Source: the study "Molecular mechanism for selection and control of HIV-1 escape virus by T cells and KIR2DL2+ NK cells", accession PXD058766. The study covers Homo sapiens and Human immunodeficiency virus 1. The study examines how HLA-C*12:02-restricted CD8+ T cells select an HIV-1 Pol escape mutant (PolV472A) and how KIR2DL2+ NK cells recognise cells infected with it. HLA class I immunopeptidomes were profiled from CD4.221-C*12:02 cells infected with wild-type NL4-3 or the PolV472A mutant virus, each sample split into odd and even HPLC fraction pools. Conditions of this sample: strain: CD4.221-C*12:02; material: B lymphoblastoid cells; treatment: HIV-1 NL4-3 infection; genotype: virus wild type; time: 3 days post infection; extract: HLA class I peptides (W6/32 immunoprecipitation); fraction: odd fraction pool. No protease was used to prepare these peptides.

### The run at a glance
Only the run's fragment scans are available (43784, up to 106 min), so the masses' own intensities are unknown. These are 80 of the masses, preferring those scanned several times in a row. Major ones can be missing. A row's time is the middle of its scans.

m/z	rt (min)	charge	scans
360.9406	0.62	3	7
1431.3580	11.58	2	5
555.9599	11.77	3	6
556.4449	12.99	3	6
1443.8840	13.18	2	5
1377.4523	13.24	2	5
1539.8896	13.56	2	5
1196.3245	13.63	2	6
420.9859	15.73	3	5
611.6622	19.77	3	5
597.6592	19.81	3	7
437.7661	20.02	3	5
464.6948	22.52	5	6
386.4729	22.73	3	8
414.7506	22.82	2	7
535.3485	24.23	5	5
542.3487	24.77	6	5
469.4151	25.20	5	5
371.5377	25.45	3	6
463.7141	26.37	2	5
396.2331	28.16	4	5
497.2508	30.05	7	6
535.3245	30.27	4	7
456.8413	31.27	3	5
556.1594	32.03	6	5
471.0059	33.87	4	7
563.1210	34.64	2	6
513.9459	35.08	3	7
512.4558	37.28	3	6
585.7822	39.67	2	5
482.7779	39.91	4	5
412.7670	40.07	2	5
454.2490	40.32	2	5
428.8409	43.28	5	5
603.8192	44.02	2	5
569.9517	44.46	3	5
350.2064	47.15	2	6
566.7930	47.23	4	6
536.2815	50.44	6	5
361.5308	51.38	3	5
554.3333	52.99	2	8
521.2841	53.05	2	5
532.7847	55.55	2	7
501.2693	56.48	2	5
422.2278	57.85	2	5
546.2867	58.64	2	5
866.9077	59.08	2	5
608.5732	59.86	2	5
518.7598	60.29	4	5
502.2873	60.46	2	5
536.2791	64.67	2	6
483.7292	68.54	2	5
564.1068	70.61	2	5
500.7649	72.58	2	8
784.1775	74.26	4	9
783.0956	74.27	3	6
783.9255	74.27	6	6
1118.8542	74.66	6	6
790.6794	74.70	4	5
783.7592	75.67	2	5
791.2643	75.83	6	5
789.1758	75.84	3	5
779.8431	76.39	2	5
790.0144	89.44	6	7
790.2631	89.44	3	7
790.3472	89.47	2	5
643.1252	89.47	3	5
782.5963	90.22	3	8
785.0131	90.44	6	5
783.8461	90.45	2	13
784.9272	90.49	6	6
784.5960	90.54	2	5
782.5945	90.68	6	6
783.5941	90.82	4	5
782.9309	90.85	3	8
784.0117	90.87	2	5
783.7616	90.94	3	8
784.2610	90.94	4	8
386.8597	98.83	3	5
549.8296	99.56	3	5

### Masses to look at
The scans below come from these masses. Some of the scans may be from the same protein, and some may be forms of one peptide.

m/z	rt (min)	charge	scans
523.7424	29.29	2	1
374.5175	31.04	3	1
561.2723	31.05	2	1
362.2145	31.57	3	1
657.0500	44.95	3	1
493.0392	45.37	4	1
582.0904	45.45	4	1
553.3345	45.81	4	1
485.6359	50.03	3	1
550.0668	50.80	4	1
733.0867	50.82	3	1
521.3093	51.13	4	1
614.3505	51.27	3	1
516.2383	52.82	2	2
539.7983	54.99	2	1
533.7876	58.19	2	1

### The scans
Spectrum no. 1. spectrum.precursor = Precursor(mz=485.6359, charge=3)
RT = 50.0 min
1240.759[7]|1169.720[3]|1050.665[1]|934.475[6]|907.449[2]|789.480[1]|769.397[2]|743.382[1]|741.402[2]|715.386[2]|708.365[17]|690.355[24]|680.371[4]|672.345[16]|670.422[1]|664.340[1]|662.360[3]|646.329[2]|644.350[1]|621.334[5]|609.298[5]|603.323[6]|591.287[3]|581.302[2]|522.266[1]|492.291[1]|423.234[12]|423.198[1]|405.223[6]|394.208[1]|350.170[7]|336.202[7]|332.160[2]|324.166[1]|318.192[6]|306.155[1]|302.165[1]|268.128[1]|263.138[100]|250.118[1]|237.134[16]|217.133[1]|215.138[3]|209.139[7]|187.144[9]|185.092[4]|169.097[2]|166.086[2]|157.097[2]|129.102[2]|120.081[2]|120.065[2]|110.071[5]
Assignments: y1 +T at 120.065; y7 at 789.480; y11 at 1169.720; y12 +A at 1240.759; b2 +TI at 215.138; a2 at 187.144
Sequence: TIAPALVSKKLNVT (90%)
Source protein: Alpha-enolase (ENO1, P06733)

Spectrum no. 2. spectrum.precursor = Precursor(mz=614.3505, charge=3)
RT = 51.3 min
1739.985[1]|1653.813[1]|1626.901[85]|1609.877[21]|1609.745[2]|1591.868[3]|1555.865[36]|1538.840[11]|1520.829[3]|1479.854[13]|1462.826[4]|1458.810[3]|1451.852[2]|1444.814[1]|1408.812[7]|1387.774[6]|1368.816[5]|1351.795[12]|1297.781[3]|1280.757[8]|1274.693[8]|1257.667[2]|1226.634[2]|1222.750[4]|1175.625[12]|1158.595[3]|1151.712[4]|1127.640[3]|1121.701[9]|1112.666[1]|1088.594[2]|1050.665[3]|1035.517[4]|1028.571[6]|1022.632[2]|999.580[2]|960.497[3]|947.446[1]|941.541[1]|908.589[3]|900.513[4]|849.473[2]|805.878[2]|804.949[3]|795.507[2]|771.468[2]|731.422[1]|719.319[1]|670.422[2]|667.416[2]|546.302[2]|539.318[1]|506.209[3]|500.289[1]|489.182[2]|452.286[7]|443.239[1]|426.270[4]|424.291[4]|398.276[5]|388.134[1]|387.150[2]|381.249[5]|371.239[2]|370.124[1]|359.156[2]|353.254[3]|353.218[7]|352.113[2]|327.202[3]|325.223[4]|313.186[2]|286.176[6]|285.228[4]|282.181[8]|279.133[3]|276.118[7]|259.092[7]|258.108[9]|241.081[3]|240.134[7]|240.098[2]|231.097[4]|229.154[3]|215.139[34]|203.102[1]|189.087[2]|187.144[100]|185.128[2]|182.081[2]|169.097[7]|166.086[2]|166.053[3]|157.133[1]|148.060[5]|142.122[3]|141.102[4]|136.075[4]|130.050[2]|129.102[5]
Against scan 1, the neutral mass is about 386.14 Da heavier. Shared peaks include that scan's b2. Shifted by that mass: scan 1's y1 to 506.209 (y4 here), y7 to 1175.625 (y10 here), y11 to 1555.865 (y14 here), y12 to 1626.901 (y15 here).
Assignments: y1 +E at 148.060; y2 +Q at 276.118; y4 +TE at 506.209; y6 +NV at 719.319; y8 +KL at 960.497; y9 +K at 1088.594; y10 +S at 1175.625; y11 +V at 1274.693; y12 +L at 1387.774; y13 +A at 1458.810; y14 +P at 1555.865; y15 +A at 1626.901; y16 +I at 1739.985; b2 +TI at 215.139; b3 +A at 286.176; y1-H2O at 130.050; y2-H2O at 258.108; y2-NH3 at 259.092; y3-H2O at 387.150; y3-NH3 at 388.134; y4-NH3 at 489.182; y10-NH3 at 1158.595; y11-NH3 at 1257.667; y14-NH3 at 1538.840; y15-NH3 at 1609.877; y15-H2O++ at 804.949; a2 at 187.144; int AP-CO at 141.102; int IA-CO at 157.133; int AP at 169.097; int IA at 185.128; int TE-CO at 203.102; int TE at 231.097; int APA at 240.134; int IAP at 282.181; int LNV at 327.202; int IAPA at 353.218; int TEQ at 359.156; int PALV at 381.249
Sequence: TIAPALVSKKLNVTEQE (99%)
Source protein: Alpha-enolase (ENO1, P06733)

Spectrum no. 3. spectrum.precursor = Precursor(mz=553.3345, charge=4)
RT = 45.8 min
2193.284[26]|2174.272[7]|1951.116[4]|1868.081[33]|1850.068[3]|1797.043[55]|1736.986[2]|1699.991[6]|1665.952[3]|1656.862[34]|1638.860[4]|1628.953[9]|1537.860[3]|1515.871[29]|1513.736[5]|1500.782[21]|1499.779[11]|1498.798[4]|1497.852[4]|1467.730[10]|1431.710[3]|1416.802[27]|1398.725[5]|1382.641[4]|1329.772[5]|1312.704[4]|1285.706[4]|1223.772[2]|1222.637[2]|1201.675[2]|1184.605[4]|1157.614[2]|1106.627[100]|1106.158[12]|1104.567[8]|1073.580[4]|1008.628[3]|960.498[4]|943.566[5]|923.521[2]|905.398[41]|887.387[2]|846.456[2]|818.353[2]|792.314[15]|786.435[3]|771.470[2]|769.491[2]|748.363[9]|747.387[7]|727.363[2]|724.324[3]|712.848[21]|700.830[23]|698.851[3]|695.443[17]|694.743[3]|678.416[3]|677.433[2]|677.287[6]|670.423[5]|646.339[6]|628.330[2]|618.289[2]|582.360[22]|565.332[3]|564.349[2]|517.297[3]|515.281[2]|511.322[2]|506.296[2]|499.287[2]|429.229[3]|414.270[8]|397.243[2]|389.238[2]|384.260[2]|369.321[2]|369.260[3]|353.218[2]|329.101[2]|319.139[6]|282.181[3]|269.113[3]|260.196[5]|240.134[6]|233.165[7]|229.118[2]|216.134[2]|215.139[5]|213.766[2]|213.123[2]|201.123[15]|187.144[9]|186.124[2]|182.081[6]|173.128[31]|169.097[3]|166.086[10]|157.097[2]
Assignments: y2 +KI at 260.196; y3 +E at 389.238; y4 +Q at 517.297; y5 +E at 646.339; y6 +T at 747.387; y7 +V at 846.456; y8 +N at 960.498; y9 +L at 1073.580; y10 +K at 1201.675; y11 +K at 1329.772; y12 +S at 1416.802; y13 +V at 1515.871; y14 +L at 1628.953; y15 +A at 1699.991; y16 +P at 1797.043; y17 +A at 1868.081; y19+++ +TI at 694.743; b4 at 414.270; b5 +P at 511.322; b6 +A at 582.360; b7 +L at 695.443; b18 at 1951.116; y4-H2O at 499.287; y5-H2O at 628.330; y13-H2O at 1497.852; y17-H2O at 1850.068; b2-NH3 at 213.123; b4-NH3 at 397.243; b6-H2O at 564.349; b6-NH3 at 565.332; b7-H2O at 677.433; b7-NH3 at 678.416; int APA at 240.134; int IAP at 282.181; int IAPA at 353.218
Sequence: KTIAPALVSKKLNVTEQEKI (99%)
Source protein: Alpha-enolase (ENO1, P06733)

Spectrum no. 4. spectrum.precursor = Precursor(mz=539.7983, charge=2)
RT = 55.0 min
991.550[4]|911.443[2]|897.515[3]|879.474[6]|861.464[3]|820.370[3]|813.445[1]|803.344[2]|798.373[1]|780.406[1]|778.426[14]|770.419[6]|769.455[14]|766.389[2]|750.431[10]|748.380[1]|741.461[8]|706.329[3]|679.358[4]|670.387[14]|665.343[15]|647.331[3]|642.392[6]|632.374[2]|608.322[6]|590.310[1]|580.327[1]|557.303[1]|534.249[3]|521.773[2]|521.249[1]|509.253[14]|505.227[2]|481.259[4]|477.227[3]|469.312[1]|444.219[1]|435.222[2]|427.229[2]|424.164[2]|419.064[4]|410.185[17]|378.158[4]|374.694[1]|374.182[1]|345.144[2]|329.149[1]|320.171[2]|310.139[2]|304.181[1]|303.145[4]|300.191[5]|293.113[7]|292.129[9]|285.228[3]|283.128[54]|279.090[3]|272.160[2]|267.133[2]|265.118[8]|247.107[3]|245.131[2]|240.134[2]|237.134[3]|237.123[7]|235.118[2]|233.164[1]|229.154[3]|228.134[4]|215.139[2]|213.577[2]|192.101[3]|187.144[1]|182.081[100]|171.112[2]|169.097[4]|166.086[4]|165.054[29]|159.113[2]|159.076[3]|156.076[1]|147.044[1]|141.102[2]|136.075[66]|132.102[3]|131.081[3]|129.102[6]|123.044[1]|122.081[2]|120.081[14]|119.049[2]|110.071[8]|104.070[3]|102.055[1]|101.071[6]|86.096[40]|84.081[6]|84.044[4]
Assignments: y1 +Y at 182.081; y2 +Q at 310.139; b4 at 444.219; b5 +L at 557.303; b6 +L at 670.387; b7 +V at 769.455; b8 +Q at 897.515; y2-H2O at 292.129; y2-NH3 at 293.113; a6 at 642.392; a7 at 741.461; Q-NH3 immonium at 84.044; L/I immonium at 86.096; Q immonium at 101.071; Y immonium at 136.075
Sequence: TARDLLVQY (99%)
Source protein: Protein SDA1 homolog (SDAD1, Q9NVU7)

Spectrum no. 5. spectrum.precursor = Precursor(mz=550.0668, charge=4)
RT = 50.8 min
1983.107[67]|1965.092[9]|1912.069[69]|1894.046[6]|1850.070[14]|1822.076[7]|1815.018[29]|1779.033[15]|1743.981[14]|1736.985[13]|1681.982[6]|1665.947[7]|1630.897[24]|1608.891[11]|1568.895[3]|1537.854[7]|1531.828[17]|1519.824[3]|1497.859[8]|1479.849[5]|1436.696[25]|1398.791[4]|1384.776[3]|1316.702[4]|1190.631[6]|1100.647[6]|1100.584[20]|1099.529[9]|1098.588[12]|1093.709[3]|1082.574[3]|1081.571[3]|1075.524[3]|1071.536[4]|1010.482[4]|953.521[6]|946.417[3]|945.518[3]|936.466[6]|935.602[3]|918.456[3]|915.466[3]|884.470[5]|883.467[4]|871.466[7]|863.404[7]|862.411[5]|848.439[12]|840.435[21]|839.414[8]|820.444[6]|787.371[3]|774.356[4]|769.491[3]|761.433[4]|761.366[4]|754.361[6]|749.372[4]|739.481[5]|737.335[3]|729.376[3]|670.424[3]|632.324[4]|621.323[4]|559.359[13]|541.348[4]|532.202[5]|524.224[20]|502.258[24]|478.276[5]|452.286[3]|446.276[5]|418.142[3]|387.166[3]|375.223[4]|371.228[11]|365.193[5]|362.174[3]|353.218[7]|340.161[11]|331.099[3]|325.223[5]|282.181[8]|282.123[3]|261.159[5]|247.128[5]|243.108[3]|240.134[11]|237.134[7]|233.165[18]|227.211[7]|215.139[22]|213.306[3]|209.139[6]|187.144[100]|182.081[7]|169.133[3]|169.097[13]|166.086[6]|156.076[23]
Relative to scan 2, the neutral mass is about 356.21 Da heavier. The peaks in common include that scan's b2. Moved by the same mass: scan 2's y2 to 632.324 (y5 here), y4 to 862.411 (y7 here), y6 to 1075.524 (y9 here), y8 to 1316.702 (y11 here), y10 to 1531.828 (y13 here).
Assignments: y2 +ID at 247.128; y3 +K at 375.223; y5 +QE at 632.324; y6 +E at 761.366; y7 +T at 862.411; y9 +NV at 1075.524; y11 +KL at 1316.702; y13 +SK at 1531.828; y14 +V at 1630.897; y15 +L at 1743.981; y16 +A at 1815.018; y17 +P at 1912.069; y18 +A at 1983.107; b2 +TI at 215.139; y17-H2O at 1894.046; y18-H2O at 1965.092; a2 at 187.144; int APA at 240.134; int IAP at 282.181; int IAPA at 353.218; int EKI at 371.228
Sequence: TIAPALVSKKLNVTEQEKID (99%)
Source protein: Alpha-enolase (ENO1, P06733)

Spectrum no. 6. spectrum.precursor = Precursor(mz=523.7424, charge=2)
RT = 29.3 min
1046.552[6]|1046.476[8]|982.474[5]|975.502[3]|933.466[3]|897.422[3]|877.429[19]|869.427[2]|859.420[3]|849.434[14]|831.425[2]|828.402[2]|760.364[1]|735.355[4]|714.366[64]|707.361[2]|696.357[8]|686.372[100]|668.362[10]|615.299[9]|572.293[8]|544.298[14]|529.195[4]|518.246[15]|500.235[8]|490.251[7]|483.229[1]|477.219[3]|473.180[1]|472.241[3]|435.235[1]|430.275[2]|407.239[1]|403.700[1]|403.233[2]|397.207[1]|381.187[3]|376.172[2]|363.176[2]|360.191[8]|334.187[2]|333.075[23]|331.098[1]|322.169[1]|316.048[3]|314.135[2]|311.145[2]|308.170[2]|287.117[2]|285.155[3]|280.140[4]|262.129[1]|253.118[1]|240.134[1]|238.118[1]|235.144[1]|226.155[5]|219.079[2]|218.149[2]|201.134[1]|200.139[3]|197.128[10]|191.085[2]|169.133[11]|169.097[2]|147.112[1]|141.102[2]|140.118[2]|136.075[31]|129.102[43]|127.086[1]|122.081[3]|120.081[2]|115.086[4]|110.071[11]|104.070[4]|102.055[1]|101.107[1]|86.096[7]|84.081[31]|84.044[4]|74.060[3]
Assignments: y2 +HM at 287.117; y4 +GE at 473.180; y7 +NKI at 828.402; b2 +M[Oxidation]A at 219.079; b7 at 760.364; b8 +H at 897.422; a2 at 191.085; a8 at 869.427; parent at 1046.476; E-H2O immonium at 84.044; K-NH3 immonium at 84.081; L/I immonium at 86.096; K immonium at 101.107; E immonium at 102.055; H immonium at 110.071
Sequence: M[Oxidation]ANKIGEHM (95%)
Source protein: Thioredoxin reductase 1, cytoplasmic (TXNRD1, Q16881)

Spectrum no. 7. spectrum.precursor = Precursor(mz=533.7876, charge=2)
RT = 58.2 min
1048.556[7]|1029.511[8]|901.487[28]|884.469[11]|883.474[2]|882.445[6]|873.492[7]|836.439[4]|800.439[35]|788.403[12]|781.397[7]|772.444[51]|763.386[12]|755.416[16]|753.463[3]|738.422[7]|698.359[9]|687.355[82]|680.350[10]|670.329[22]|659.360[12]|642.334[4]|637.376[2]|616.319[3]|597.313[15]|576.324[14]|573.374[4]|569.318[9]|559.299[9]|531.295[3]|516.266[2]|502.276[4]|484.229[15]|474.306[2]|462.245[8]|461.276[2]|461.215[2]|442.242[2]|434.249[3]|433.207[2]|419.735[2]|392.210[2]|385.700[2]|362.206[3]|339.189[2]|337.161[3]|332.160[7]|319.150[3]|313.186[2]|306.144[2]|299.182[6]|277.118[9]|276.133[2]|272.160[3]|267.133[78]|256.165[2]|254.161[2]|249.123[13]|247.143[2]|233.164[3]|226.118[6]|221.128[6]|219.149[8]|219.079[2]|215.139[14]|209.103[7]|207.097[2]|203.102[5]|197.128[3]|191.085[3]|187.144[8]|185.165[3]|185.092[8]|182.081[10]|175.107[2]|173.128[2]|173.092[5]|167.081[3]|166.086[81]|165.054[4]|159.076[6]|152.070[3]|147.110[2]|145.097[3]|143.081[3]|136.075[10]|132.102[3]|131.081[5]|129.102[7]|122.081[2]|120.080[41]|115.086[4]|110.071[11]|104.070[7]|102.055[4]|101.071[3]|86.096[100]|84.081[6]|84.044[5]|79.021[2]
Assignments: y1 +F at 166.086; y2 +T at 267.133; b2 +AA at 143.081; b3 +R at 299.182; b4 +Y at 462.245; b5 +P at 559.299; b6 +Q at 687.355; b7 +I at 800.439; b8 +T at 901.487; y2-H2O at 249.123; y3-H2O at 362.206; b6-NH3 at 670.329; b7-NH3++ at 392.210; b8-H2O at 883.474; b8-H2O++ at 442.242; a2 at 115.086; a4 at 434.249; a6 at 659.360; a7 at 772.444; a8 at 873.492; int IT-CO at 187.144; int IT-H2O at 197.128; int IT at 215.139; int PQ at 226.118; Q-NH3 immonium at 84.044; L/I immonium at 86.096; Q immonium at 101.071; F immonium at 120.080; Y immonium at 136.075
Sequence: AARYPQITF (99%)
Source protein: Isocitrate dehydrogenase [NAD] subunit gamma, mitochondrial (IDH3G, P51553)

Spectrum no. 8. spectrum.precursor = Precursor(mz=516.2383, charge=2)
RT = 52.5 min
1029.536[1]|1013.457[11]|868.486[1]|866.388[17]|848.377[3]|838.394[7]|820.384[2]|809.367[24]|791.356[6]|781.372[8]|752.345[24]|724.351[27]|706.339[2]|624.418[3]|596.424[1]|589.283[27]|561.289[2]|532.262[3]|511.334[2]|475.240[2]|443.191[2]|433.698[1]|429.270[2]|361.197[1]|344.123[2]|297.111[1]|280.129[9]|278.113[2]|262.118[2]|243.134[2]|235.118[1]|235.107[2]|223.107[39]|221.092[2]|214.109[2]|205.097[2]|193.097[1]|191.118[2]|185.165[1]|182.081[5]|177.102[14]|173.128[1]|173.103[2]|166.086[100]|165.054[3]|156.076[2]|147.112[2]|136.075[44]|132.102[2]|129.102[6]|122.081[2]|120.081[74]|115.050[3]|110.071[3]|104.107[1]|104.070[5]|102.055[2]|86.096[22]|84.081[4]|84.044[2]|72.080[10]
Assignments: y1 +F at 166.086; y2 +G at 223.107; y3 +G at 280.129; y4 +Y at 443.191; b3 +RGF at 361.197; b5 +GG at 475.240; b6 +G at 532.262; b7 +G at 589.283; b8 +Y at 752.345; b9 +G at 809.367; b10 +G at 866.388; b10++ at 433.698; y2-H2O at 205.097; y3-H2O at 262.118; b9-H2O at 791.356; b10-H2O at 848.377; a7 at 561.289; a8 at 724.351; a9 at 781.372; a10 at 838.394; int GG at 115.050; int GY-CO at 193.097; int GY at 221.092; int GGY at 278.113; F immonium at 120.081; Y immonium at 136.075
Sequence: RGFGGGGYGGF (99%)
Source protein: ATP-dependent RNA helicase DDX3X (DDX3X, O00571) (or a close relative)

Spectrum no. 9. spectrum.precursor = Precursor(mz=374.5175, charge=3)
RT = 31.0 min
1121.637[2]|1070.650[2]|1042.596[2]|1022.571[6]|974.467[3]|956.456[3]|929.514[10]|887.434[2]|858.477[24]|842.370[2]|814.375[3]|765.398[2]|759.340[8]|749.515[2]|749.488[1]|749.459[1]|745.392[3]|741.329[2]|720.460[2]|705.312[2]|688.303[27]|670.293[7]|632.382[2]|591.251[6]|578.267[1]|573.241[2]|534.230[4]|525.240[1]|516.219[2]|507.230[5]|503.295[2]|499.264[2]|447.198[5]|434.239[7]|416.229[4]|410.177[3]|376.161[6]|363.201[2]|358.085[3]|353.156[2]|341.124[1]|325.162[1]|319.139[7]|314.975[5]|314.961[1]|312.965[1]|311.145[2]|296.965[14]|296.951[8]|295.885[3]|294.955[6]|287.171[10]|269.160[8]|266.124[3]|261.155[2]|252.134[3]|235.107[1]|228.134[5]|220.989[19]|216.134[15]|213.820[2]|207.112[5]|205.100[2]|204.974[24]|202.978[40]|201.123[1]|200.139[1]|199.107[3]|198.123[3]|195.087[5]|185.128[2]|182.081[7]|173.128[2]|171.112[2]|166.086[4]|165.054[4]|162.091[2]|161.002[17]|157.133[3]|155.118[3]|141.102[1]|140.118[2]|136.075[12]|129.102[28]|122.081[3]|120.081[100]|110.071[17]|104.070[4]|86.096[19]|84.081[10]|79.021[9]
Assignments: y1 +Y at 182.081; y2 +H at 319.139; y3 +G at 376.161; y4 +A at 447.198; y5 +S at 534.230; y6 +G at 591.251; y7 +P at 688.303; y8 +A at 759.340; y9 +K at 887.434; y10 +S at 974.467; b2 +FS at 235.107; b3 +K at 363.201; b4 +A at 434.239; y5-H2O at 516.219; y6-H2O at 573.241; y7-H2O at 670.293; y8-H2O at 741.329; y10-H2O at 956.456; b4-H2O at 416.229; a2 at 207.112; int AGH at 266.124; int SKA-H2O at 269.160; int SKA at 287.171; int SAGH at 353.156; int PGSAGH at 507.230; K-NH3 immonium at 84.081; H immonium at 110.071; F immonium at 120.081; Y immonium at 136.075
Sequence: FSKAPGSAGHY (99%)
Source protein: Replication factor C subunit 2 (RFC2, P35250)

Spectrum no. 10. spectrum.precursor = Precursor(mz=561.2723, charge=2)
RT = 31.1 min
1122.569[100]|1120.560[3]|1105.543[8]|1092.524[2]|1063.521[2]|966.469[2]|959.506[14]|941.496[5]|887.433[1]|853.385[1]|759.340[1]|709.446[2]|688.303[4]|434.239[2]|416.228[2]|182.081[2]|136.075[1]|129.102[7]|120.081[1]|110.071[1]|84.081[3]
The same neutral mass as scan 9, at another charge and at about the same time. Shared peaks include that scan's b4, y1, y7, y8 and y9.
Assignments: y1 +Y at 182.081; y7 at 688.303; y8 +A at 759.340; y9 +K at 887.433; b4 at 434.239; b4-H2O at 416.228; K-NH3 immonium at 84.081; H immonium at 110.071; F immonium at 120.081; Y immonium at 136.075
Sequence: FSKAPGSAGHY (90%)
Source protein: Replication factor C subunit 2 (RFC2, P35250)

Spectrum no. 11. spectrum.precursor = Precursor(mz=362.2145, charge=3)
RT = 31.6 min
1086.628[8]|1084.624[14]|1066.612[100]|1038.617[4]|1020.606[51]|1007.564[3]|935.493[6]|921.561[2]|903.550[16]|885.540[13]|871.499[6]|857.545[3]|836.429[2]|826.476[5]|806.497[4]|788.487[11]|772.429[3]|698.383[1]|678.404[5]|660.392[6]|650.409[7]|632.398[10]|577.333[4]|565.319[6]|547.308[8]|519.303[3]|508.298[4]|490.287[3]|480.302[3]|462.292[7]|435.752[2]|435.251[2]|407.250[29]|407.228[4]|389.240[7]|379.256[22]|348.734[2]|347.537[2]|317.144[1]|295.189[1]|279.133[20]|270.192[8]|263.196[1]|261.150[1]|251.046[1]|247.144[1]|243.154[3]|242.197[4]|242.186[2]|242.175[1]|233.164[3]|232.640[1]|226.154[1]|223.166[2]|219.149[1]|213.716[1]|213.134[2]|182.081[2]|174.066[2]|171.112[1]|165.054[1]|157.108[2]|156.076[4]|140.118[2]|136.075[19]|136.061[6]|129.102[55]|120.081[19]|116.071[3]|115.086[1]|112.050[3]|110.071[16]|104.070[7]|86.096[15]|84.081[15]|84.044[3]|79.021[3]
Assignments: y1 +Y at 182.081; y2 +P at 279.133; y3 +K at 407.228; y5 +GI at 577.333; b2 +RI at 270.192; b3 +H at 407.250; b4 +T at 508.298; b5 +G at 565.319; b6 +I at 678.404; b7 +K at 806.497; b8 +P at 903.550; b3-H2O at 389.240; b4-H2O at 490.287; b5-H2O at 547.308; b6-H2O at 660.392; b7-H2O at 788.487; b8-H2O at 885.540; a2 at 242.197; a3 at 379.256; a4 at 480.302; a6 at 650.409; parent at 1084.624; K-NH3 immonium at 84.081; L/I immonium at 86.096; H immonium at 110.071; Y immonium at 136.075
Sequence: RIHTGIKPY (65%); else RLHTGIKPY (15%); else RIHTGLKPY (15%)
I/L variants: identical fragment masses.
Source protein: Zinc finger protein 121 (ZNF121, P58317) (or a close relative)

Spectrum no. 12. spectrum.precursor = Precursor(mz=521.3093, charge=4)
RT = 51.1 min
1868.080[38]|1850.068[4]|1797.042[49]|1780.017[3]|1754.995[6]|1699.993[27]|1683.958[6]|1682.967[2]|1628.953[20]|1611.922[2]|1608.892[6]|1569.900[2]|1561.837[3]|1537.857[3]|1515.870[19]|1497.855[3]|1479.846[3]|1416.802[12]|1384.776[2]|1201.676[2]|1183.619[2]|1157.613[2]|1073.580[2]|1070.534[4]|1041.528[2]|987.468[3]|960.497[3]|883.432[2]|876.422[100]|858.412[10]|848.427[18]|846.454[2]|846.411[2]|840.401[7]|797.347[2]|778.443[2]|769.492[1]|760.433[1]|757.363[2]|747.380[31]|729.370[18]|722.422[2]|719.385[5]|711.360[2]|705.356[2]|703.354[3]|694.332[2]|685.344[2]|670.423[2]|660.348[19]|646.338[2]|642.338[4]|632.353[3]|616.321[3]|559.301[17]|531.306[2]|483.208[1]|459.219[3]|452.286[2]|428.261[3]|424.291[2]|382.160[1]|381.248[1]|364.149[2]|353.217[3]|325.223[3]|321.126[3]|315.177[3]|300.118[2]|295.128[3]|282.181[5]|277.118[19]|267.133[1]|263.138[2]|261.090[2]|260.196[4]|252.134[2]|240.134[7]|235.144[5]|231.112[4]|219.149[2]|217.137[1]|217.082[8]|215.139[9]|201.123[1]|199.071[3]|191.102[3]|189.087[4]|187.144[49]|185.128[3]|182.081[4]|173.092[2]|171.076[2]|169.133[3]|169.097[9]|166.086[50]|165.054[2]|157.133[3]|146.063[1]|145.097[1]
Compared with scan 5, the neutral mass is about 115.03 Da lighter. Recurring here: scan 5's b2. Shifted by that mass: scan 5's y3 to 260.196 (y2 here), y6 to 646.338 (y5 here), y7 to 747.380 (y6 here), y9 to 960.497 (y8 here), y11 to 1201.676 (y10 here).
Assignments: y2 +KI at 260.196; y5 +EQE at 646.338; y6 +T at 747.380; y7 +V at 846.454; y8 +N at 960.497; y9 +L at 1073.580; y10 +K at 1201.676; y12 +SK at 1416.802; y13 +V at 1515.870; y14 +L at 1628.953; y15 +A at 1699.993; y16 +P at 1797.042; y17 +A at 1868.080; b2 +TI at 215.139; y6-H2O at 729.370; y13-H2O at 1497.855; y14-NH3 at 1611.922; y15-NH3 at 1682.967; y16-NH3 at 1780.017; y17-H2O at 1850.068; a2 at 187.144; int IA-CO at 157.133; int AP at 169.097; int IA at 185.128; int VT at 201.123; int APA at 240.134; int IAP at 282.181; int IAPA at 353.217; int PALV at 381.248
Sequence: TIAPALVSKKLNVTEQEKI (99%)
Source protein: Alpha-enolase (ENO1, P06733)

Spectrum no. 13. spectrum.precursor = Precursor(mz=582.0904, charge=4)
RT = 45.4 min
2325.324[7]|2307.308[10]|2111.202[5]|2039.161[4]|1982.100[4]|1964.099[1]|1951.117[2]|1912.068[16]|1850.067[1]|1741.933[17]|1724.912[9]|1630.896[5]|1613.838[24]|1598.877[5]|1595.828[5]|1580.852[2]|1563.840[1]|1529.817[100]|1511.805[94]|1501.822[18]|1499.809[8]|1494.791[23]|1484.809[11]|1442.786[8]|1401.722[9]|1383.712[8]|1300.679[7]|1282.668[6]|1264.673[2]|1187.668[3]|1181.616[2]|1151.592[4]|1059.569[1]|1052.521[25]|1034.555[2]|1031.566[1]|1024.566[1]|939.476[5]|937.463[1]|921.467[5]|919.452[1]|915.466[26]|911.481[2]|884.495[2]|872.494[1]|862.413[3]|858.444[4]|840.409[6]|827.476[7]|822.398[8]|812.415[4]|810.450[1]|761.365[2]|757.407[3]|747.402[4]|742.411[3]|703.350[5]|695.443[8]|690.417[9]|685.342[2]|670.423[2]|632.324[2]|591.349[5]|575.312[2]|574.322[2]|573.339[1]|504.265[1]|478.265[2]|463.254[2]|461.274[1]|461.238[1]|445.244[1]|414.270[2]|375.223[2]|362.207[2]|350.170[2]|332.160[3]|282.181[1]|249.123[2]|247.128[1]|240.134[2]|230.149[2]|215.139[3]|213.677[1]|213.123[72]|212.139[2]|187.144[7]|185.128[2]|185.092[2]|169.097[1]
Compared with scan 3, the neutral mass is about 115.02 Da heavier. Shared peaks include that scan's b4, b7 and b18. Moved by the same mass: that scan's y2 to 375.223 (y3 here), y3 to 504.265 (y4 here), y4 to 632.324 (y5 here), y5 to 761.365 (y6 here), y6 to 862.413 (y7 here).
Assignments: y2 +ID at 247.128; y3 +K at 375.223; y4 +E at 504.265; y5 +Q at 632.324; y6 +E at 761.365; y7 +T at 862.413; y14 at 1630.896; y15++ +L at 872.494; y17 +PA at 1912.068; b2 +KT at 230.149; b4 +IA at 414.270; b7 +PAL at 695.443; b18 at 1951.117; y13-H2O++ at 757.407; b2-H2O at 212.139; b2-NH3 at 213.123; parent at 2325.324
Sequence: KTIAPALVSKKLNVTEQEKID (99%)
Source protein: Alpha-enolase (ENO1, P06733)

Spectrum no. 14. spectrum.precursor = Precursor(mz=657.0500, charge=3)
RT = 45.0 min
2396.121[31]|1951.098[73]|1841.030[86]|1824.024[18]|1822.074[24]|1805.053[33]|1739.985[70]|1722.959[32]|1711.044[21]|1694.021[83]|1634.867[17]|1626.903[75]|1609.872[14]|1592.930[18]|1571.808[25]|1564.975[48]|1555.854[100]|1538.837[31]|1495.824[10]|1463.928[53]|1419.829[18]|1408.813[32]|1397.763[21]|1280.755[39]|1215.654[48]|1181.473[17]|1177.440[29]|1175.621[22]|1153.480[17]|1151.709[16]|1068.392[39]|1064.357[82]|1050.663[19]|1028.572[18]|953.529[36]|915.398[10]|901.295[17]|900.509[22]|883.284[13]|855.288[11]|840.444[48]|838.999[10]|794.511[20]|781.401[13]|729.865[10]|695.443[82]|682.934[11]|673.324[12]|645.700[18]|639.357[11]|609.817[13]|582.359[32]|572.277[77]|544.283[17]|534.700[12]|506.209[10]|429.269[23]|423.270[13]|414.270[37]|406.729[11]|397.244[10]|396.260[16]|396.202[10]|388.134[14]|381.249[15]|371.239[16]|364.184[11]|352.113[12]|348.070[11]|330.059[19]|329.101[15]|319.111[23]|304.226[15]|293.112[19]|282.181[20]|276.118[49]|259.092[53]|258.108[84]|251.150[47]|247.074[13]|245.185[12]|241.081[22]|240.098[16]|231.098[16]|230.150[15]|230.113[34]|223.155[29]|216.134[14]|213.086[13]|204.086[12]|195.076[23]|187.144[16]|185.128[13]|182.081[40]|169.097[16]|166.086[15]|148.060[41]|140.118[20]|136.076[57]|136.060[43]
Compared with scan 2, the neutral mass is about 128.10 Da heavier. Shared peaks include that scan's y1, y2, y4, y10, y14, y15 and y16. Shifted by that mass: scan 2's b3 to 414.270 (b4 here).
Assignments: y1 +E at 148.060; y2 +Q at 276.118; y4 +TE at 506.209; y10 at 1175.621; y14 at 1555.854; y15 +A at 1626.903; y16 +I at 1739.985; y17 +T at 1841.030; b2 +KT at 230.150; b4 +IA at 414.270; b6 +PA at 582.359; b7 +L at 695.443; b8 +V at 794.511; b13++ at 682.934; b14 +V at 1463.928; b15 +T at 1564.975; b16 +E at 1694.021; b17 +Q at 1822.074; y2-H2O at 258.108; y2-NH3 at 259.092; y3-NH3 at 388.134; y14-NH3 at 1538.837; y15-NH3 at 1609.872; y16-NH3 at 1722.959; b4-H2O at 396.260; b4-NH3 at 397.244; b16-NH3++ at 838.999; b17-NH3 at 1805.053; int AP at 169.097; int IA at 185.128; int TE-H2O at 213.086; int SK at 216.134; int TE at 231.098; int IAP at 282.181; int PALV at 381.249
Sequence: KTIAPALVSKKLNVTEQE (99%)
Source protein: Alpha-enolase (ENO1, P06733)

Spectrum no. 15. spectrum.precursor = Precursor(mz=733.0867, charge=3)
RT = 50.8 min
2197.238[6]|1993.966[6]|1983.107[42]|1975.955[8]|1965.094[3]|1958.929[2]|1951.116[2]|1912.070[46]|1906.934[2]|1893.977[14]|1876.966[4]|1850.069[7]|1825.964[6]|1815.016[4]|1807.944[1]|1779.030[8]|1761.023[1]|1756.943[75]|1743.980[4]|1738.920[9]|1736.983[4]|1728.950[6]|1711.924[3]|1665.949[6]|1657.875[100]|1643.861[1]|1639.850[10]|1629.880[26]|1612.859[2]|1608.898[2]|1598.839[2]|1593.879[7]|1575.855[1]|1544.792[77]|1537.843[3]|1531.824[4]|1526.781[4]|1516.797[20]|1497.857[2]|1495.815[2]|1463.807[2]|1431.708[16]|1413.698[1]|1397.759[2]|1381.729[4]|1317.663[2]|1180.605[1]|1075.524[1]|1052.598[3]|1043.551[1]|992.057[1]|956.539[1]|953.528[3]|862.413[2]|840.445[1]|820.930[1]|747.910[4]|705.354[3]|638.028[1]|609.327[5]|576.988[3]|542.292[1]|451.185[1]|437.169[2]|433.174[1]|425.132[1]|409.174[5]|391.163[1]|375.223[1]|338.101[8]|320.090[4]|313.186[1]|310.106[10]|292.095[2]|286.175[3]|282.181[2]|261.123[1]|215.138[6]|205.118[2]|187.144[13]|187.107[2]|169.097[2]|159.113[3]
The same neutral mass as scan 5, at another charge and at about the same time. Shared peaks include scan 5's y3, y7, y9, y13, y15, y16, y17 and y18.
Assignments: y3 +KID at 375.223; y7 at 862.413; y9 +NV at 1075.524; y13 at 1531.824; y15 +LV at 1743.980; y16 +A at 1815.016; y17 +P at 1912.070; y17++ at 956.539; y17+++ at 638.028; y18 +A at 1983.107; y18++ at 992.057; b2 +TI at 215.138; b3 +A at 286.175; b18 at 1951.116; y18-H2O at 1965.094; a2 at 187.144; parent at 2197.238; int IAP at 282.181
Sequence: TIAPALVSKKLNVTEQEKID (90%)
Source protein: Alpha-enolase (ENO1, P06733)

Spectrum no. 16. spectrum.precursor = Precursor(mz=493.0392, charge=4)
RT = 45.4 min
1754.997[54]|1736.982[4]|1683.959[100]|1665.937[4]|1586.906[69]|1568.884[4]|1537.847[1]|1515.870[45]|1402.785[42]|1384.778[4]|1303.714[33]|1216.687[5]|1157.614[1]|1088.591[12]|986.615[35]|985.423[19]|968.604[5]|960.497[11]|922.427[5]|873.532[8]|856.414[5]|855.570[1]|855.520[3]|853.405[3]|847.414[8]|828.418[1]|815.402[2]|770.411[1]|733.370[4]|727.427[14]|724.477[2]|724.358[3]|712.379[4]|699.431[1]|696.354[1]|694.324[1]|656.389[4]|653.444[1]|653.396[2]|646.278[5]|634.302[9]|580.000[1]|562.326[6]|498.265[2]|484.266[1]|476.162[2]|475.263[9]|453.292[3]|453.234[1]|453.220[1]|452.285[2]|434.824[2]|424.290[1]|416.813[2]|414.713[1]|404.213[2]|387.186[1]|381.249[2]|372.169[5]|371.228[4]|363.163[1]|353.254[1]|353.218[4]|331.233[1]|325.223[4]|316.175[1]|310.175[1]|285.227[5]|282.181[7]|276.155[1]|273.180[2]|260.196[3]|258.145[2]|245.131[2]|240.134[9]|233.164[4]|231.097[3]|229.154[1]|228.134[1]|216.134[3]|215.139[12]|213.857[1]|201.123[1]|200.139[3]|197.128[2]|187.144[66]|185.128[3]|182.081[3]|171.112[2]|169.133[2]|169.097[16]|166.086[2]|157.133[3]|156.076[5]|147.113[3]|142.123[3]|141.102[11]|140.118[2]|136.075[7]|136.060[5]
Relative to scan 12, the neutral mass is about 113.08 Da lighter. The peaks in common include that scan's b2. Moved by the same mass: that scan's y2 to 147.113 (y1 here), y6 to 634.302 (y5 here), y7 to 733.370 (y6 here), y8 to 847.414 (y7 here), y9 to 960.497 (y8 here).
Assignments: y1 +K at 147.113; y2 +E at 276.155; y3 +Q at 404.213; y5 +TE at 634.302; y6 +V at 733.370; y7 +N at 847.414; y8 +L at 960.497; y9 +K at 1088.591; y10 +K at 1216.687; y11 +S at 1303.714; y12 +V at 1402.785; y13 +L at 1515.870; y14 +A at 1586.906; y15 +P at 1683.959; y16 +A at 1754.997; b2 +TI at 215.139; y2-H2O at 258.145; y3-NH3 at 387.186; y12-H2O at 1384.778; y14-H2O at 1568.884; y15-H2O at 1665.937; y16-H2O at 1736.982; b2-H2O at 197.128; a2 at 187.144; int AP-CO at 141.102; int IA-CO at 157.133; int AP at 169.097; int IA at 185.128; int LN-CO at 200.139; int VT at 201.123; int SK at 216.134; int LN at 228.134; int TE at 231.097; int APA at 240.134; int IAP at 282.181; int IAPA at 353.218; int ALVS at 371.228; int PALV at 381.249
Sequence: TIAPALVSKKLNVTEQEK (99%)
Source protein: Alpha-enolase (ENO1, P06733)

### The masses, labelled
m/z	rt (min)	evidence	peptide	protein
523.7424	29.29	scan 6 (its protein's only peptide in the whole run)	M[Oxidation]ANKIGEHM	TXNRD1 (rests on one peptide)
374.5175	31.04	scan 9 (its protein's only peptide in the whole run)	FSKAPGSAGHY	RFC2 (rests on one peptide)
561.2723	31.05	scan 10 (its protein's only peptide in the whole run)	FSKAPGSAGHY	RFC2 (rests on one peptide)
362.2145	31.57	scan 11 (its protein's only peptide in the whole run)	RIHTGIKPY (I or L uncertain)	ZNF121 (or a close relative) (rests on one peptide)
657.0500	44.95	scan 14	KTIAPALVSKKLNVTEQE	ENO1
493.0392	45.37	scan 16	TIAPALVSKKLNVTEQEK	ENO1
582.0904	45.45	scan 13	KTIAPALVSKKLNVTEQEKID	ENO1
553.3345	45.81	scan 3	KTIAPALVSKKLNVTEQEKI	ENO1
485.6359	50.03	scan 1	TIAPALVSKKLNVT	ENO1
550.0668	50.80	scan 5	TIAPALVSKKLNVTEQEKID	ENO1
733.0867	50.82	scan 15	TIAPALVSKKLNVTEQEKID	ENO1
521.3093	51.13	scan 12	TIAPALVSKKLNVTEQEKI	ENO1
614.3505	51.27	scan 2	TIAPALVSKKLNVTEQE	ENO1
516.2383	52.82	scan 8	RGFGGGGYGGF	DDX3X (or a close relative)
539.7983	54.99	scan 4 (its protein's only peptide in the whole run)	TARDLLVQY	SDAD1 (rests on one peptide)
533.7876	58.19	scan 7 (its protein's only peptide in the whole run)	AARYPQITF	IDH3G (rests on one peptide)

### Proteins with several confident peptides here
- Scans 1, 2, 3, 5, 12, 13, 14, 15 and 16: 8 peptides of Alpha-enolase (ENO1, P06733). These scans cover residues 71-91 of its 434 residues.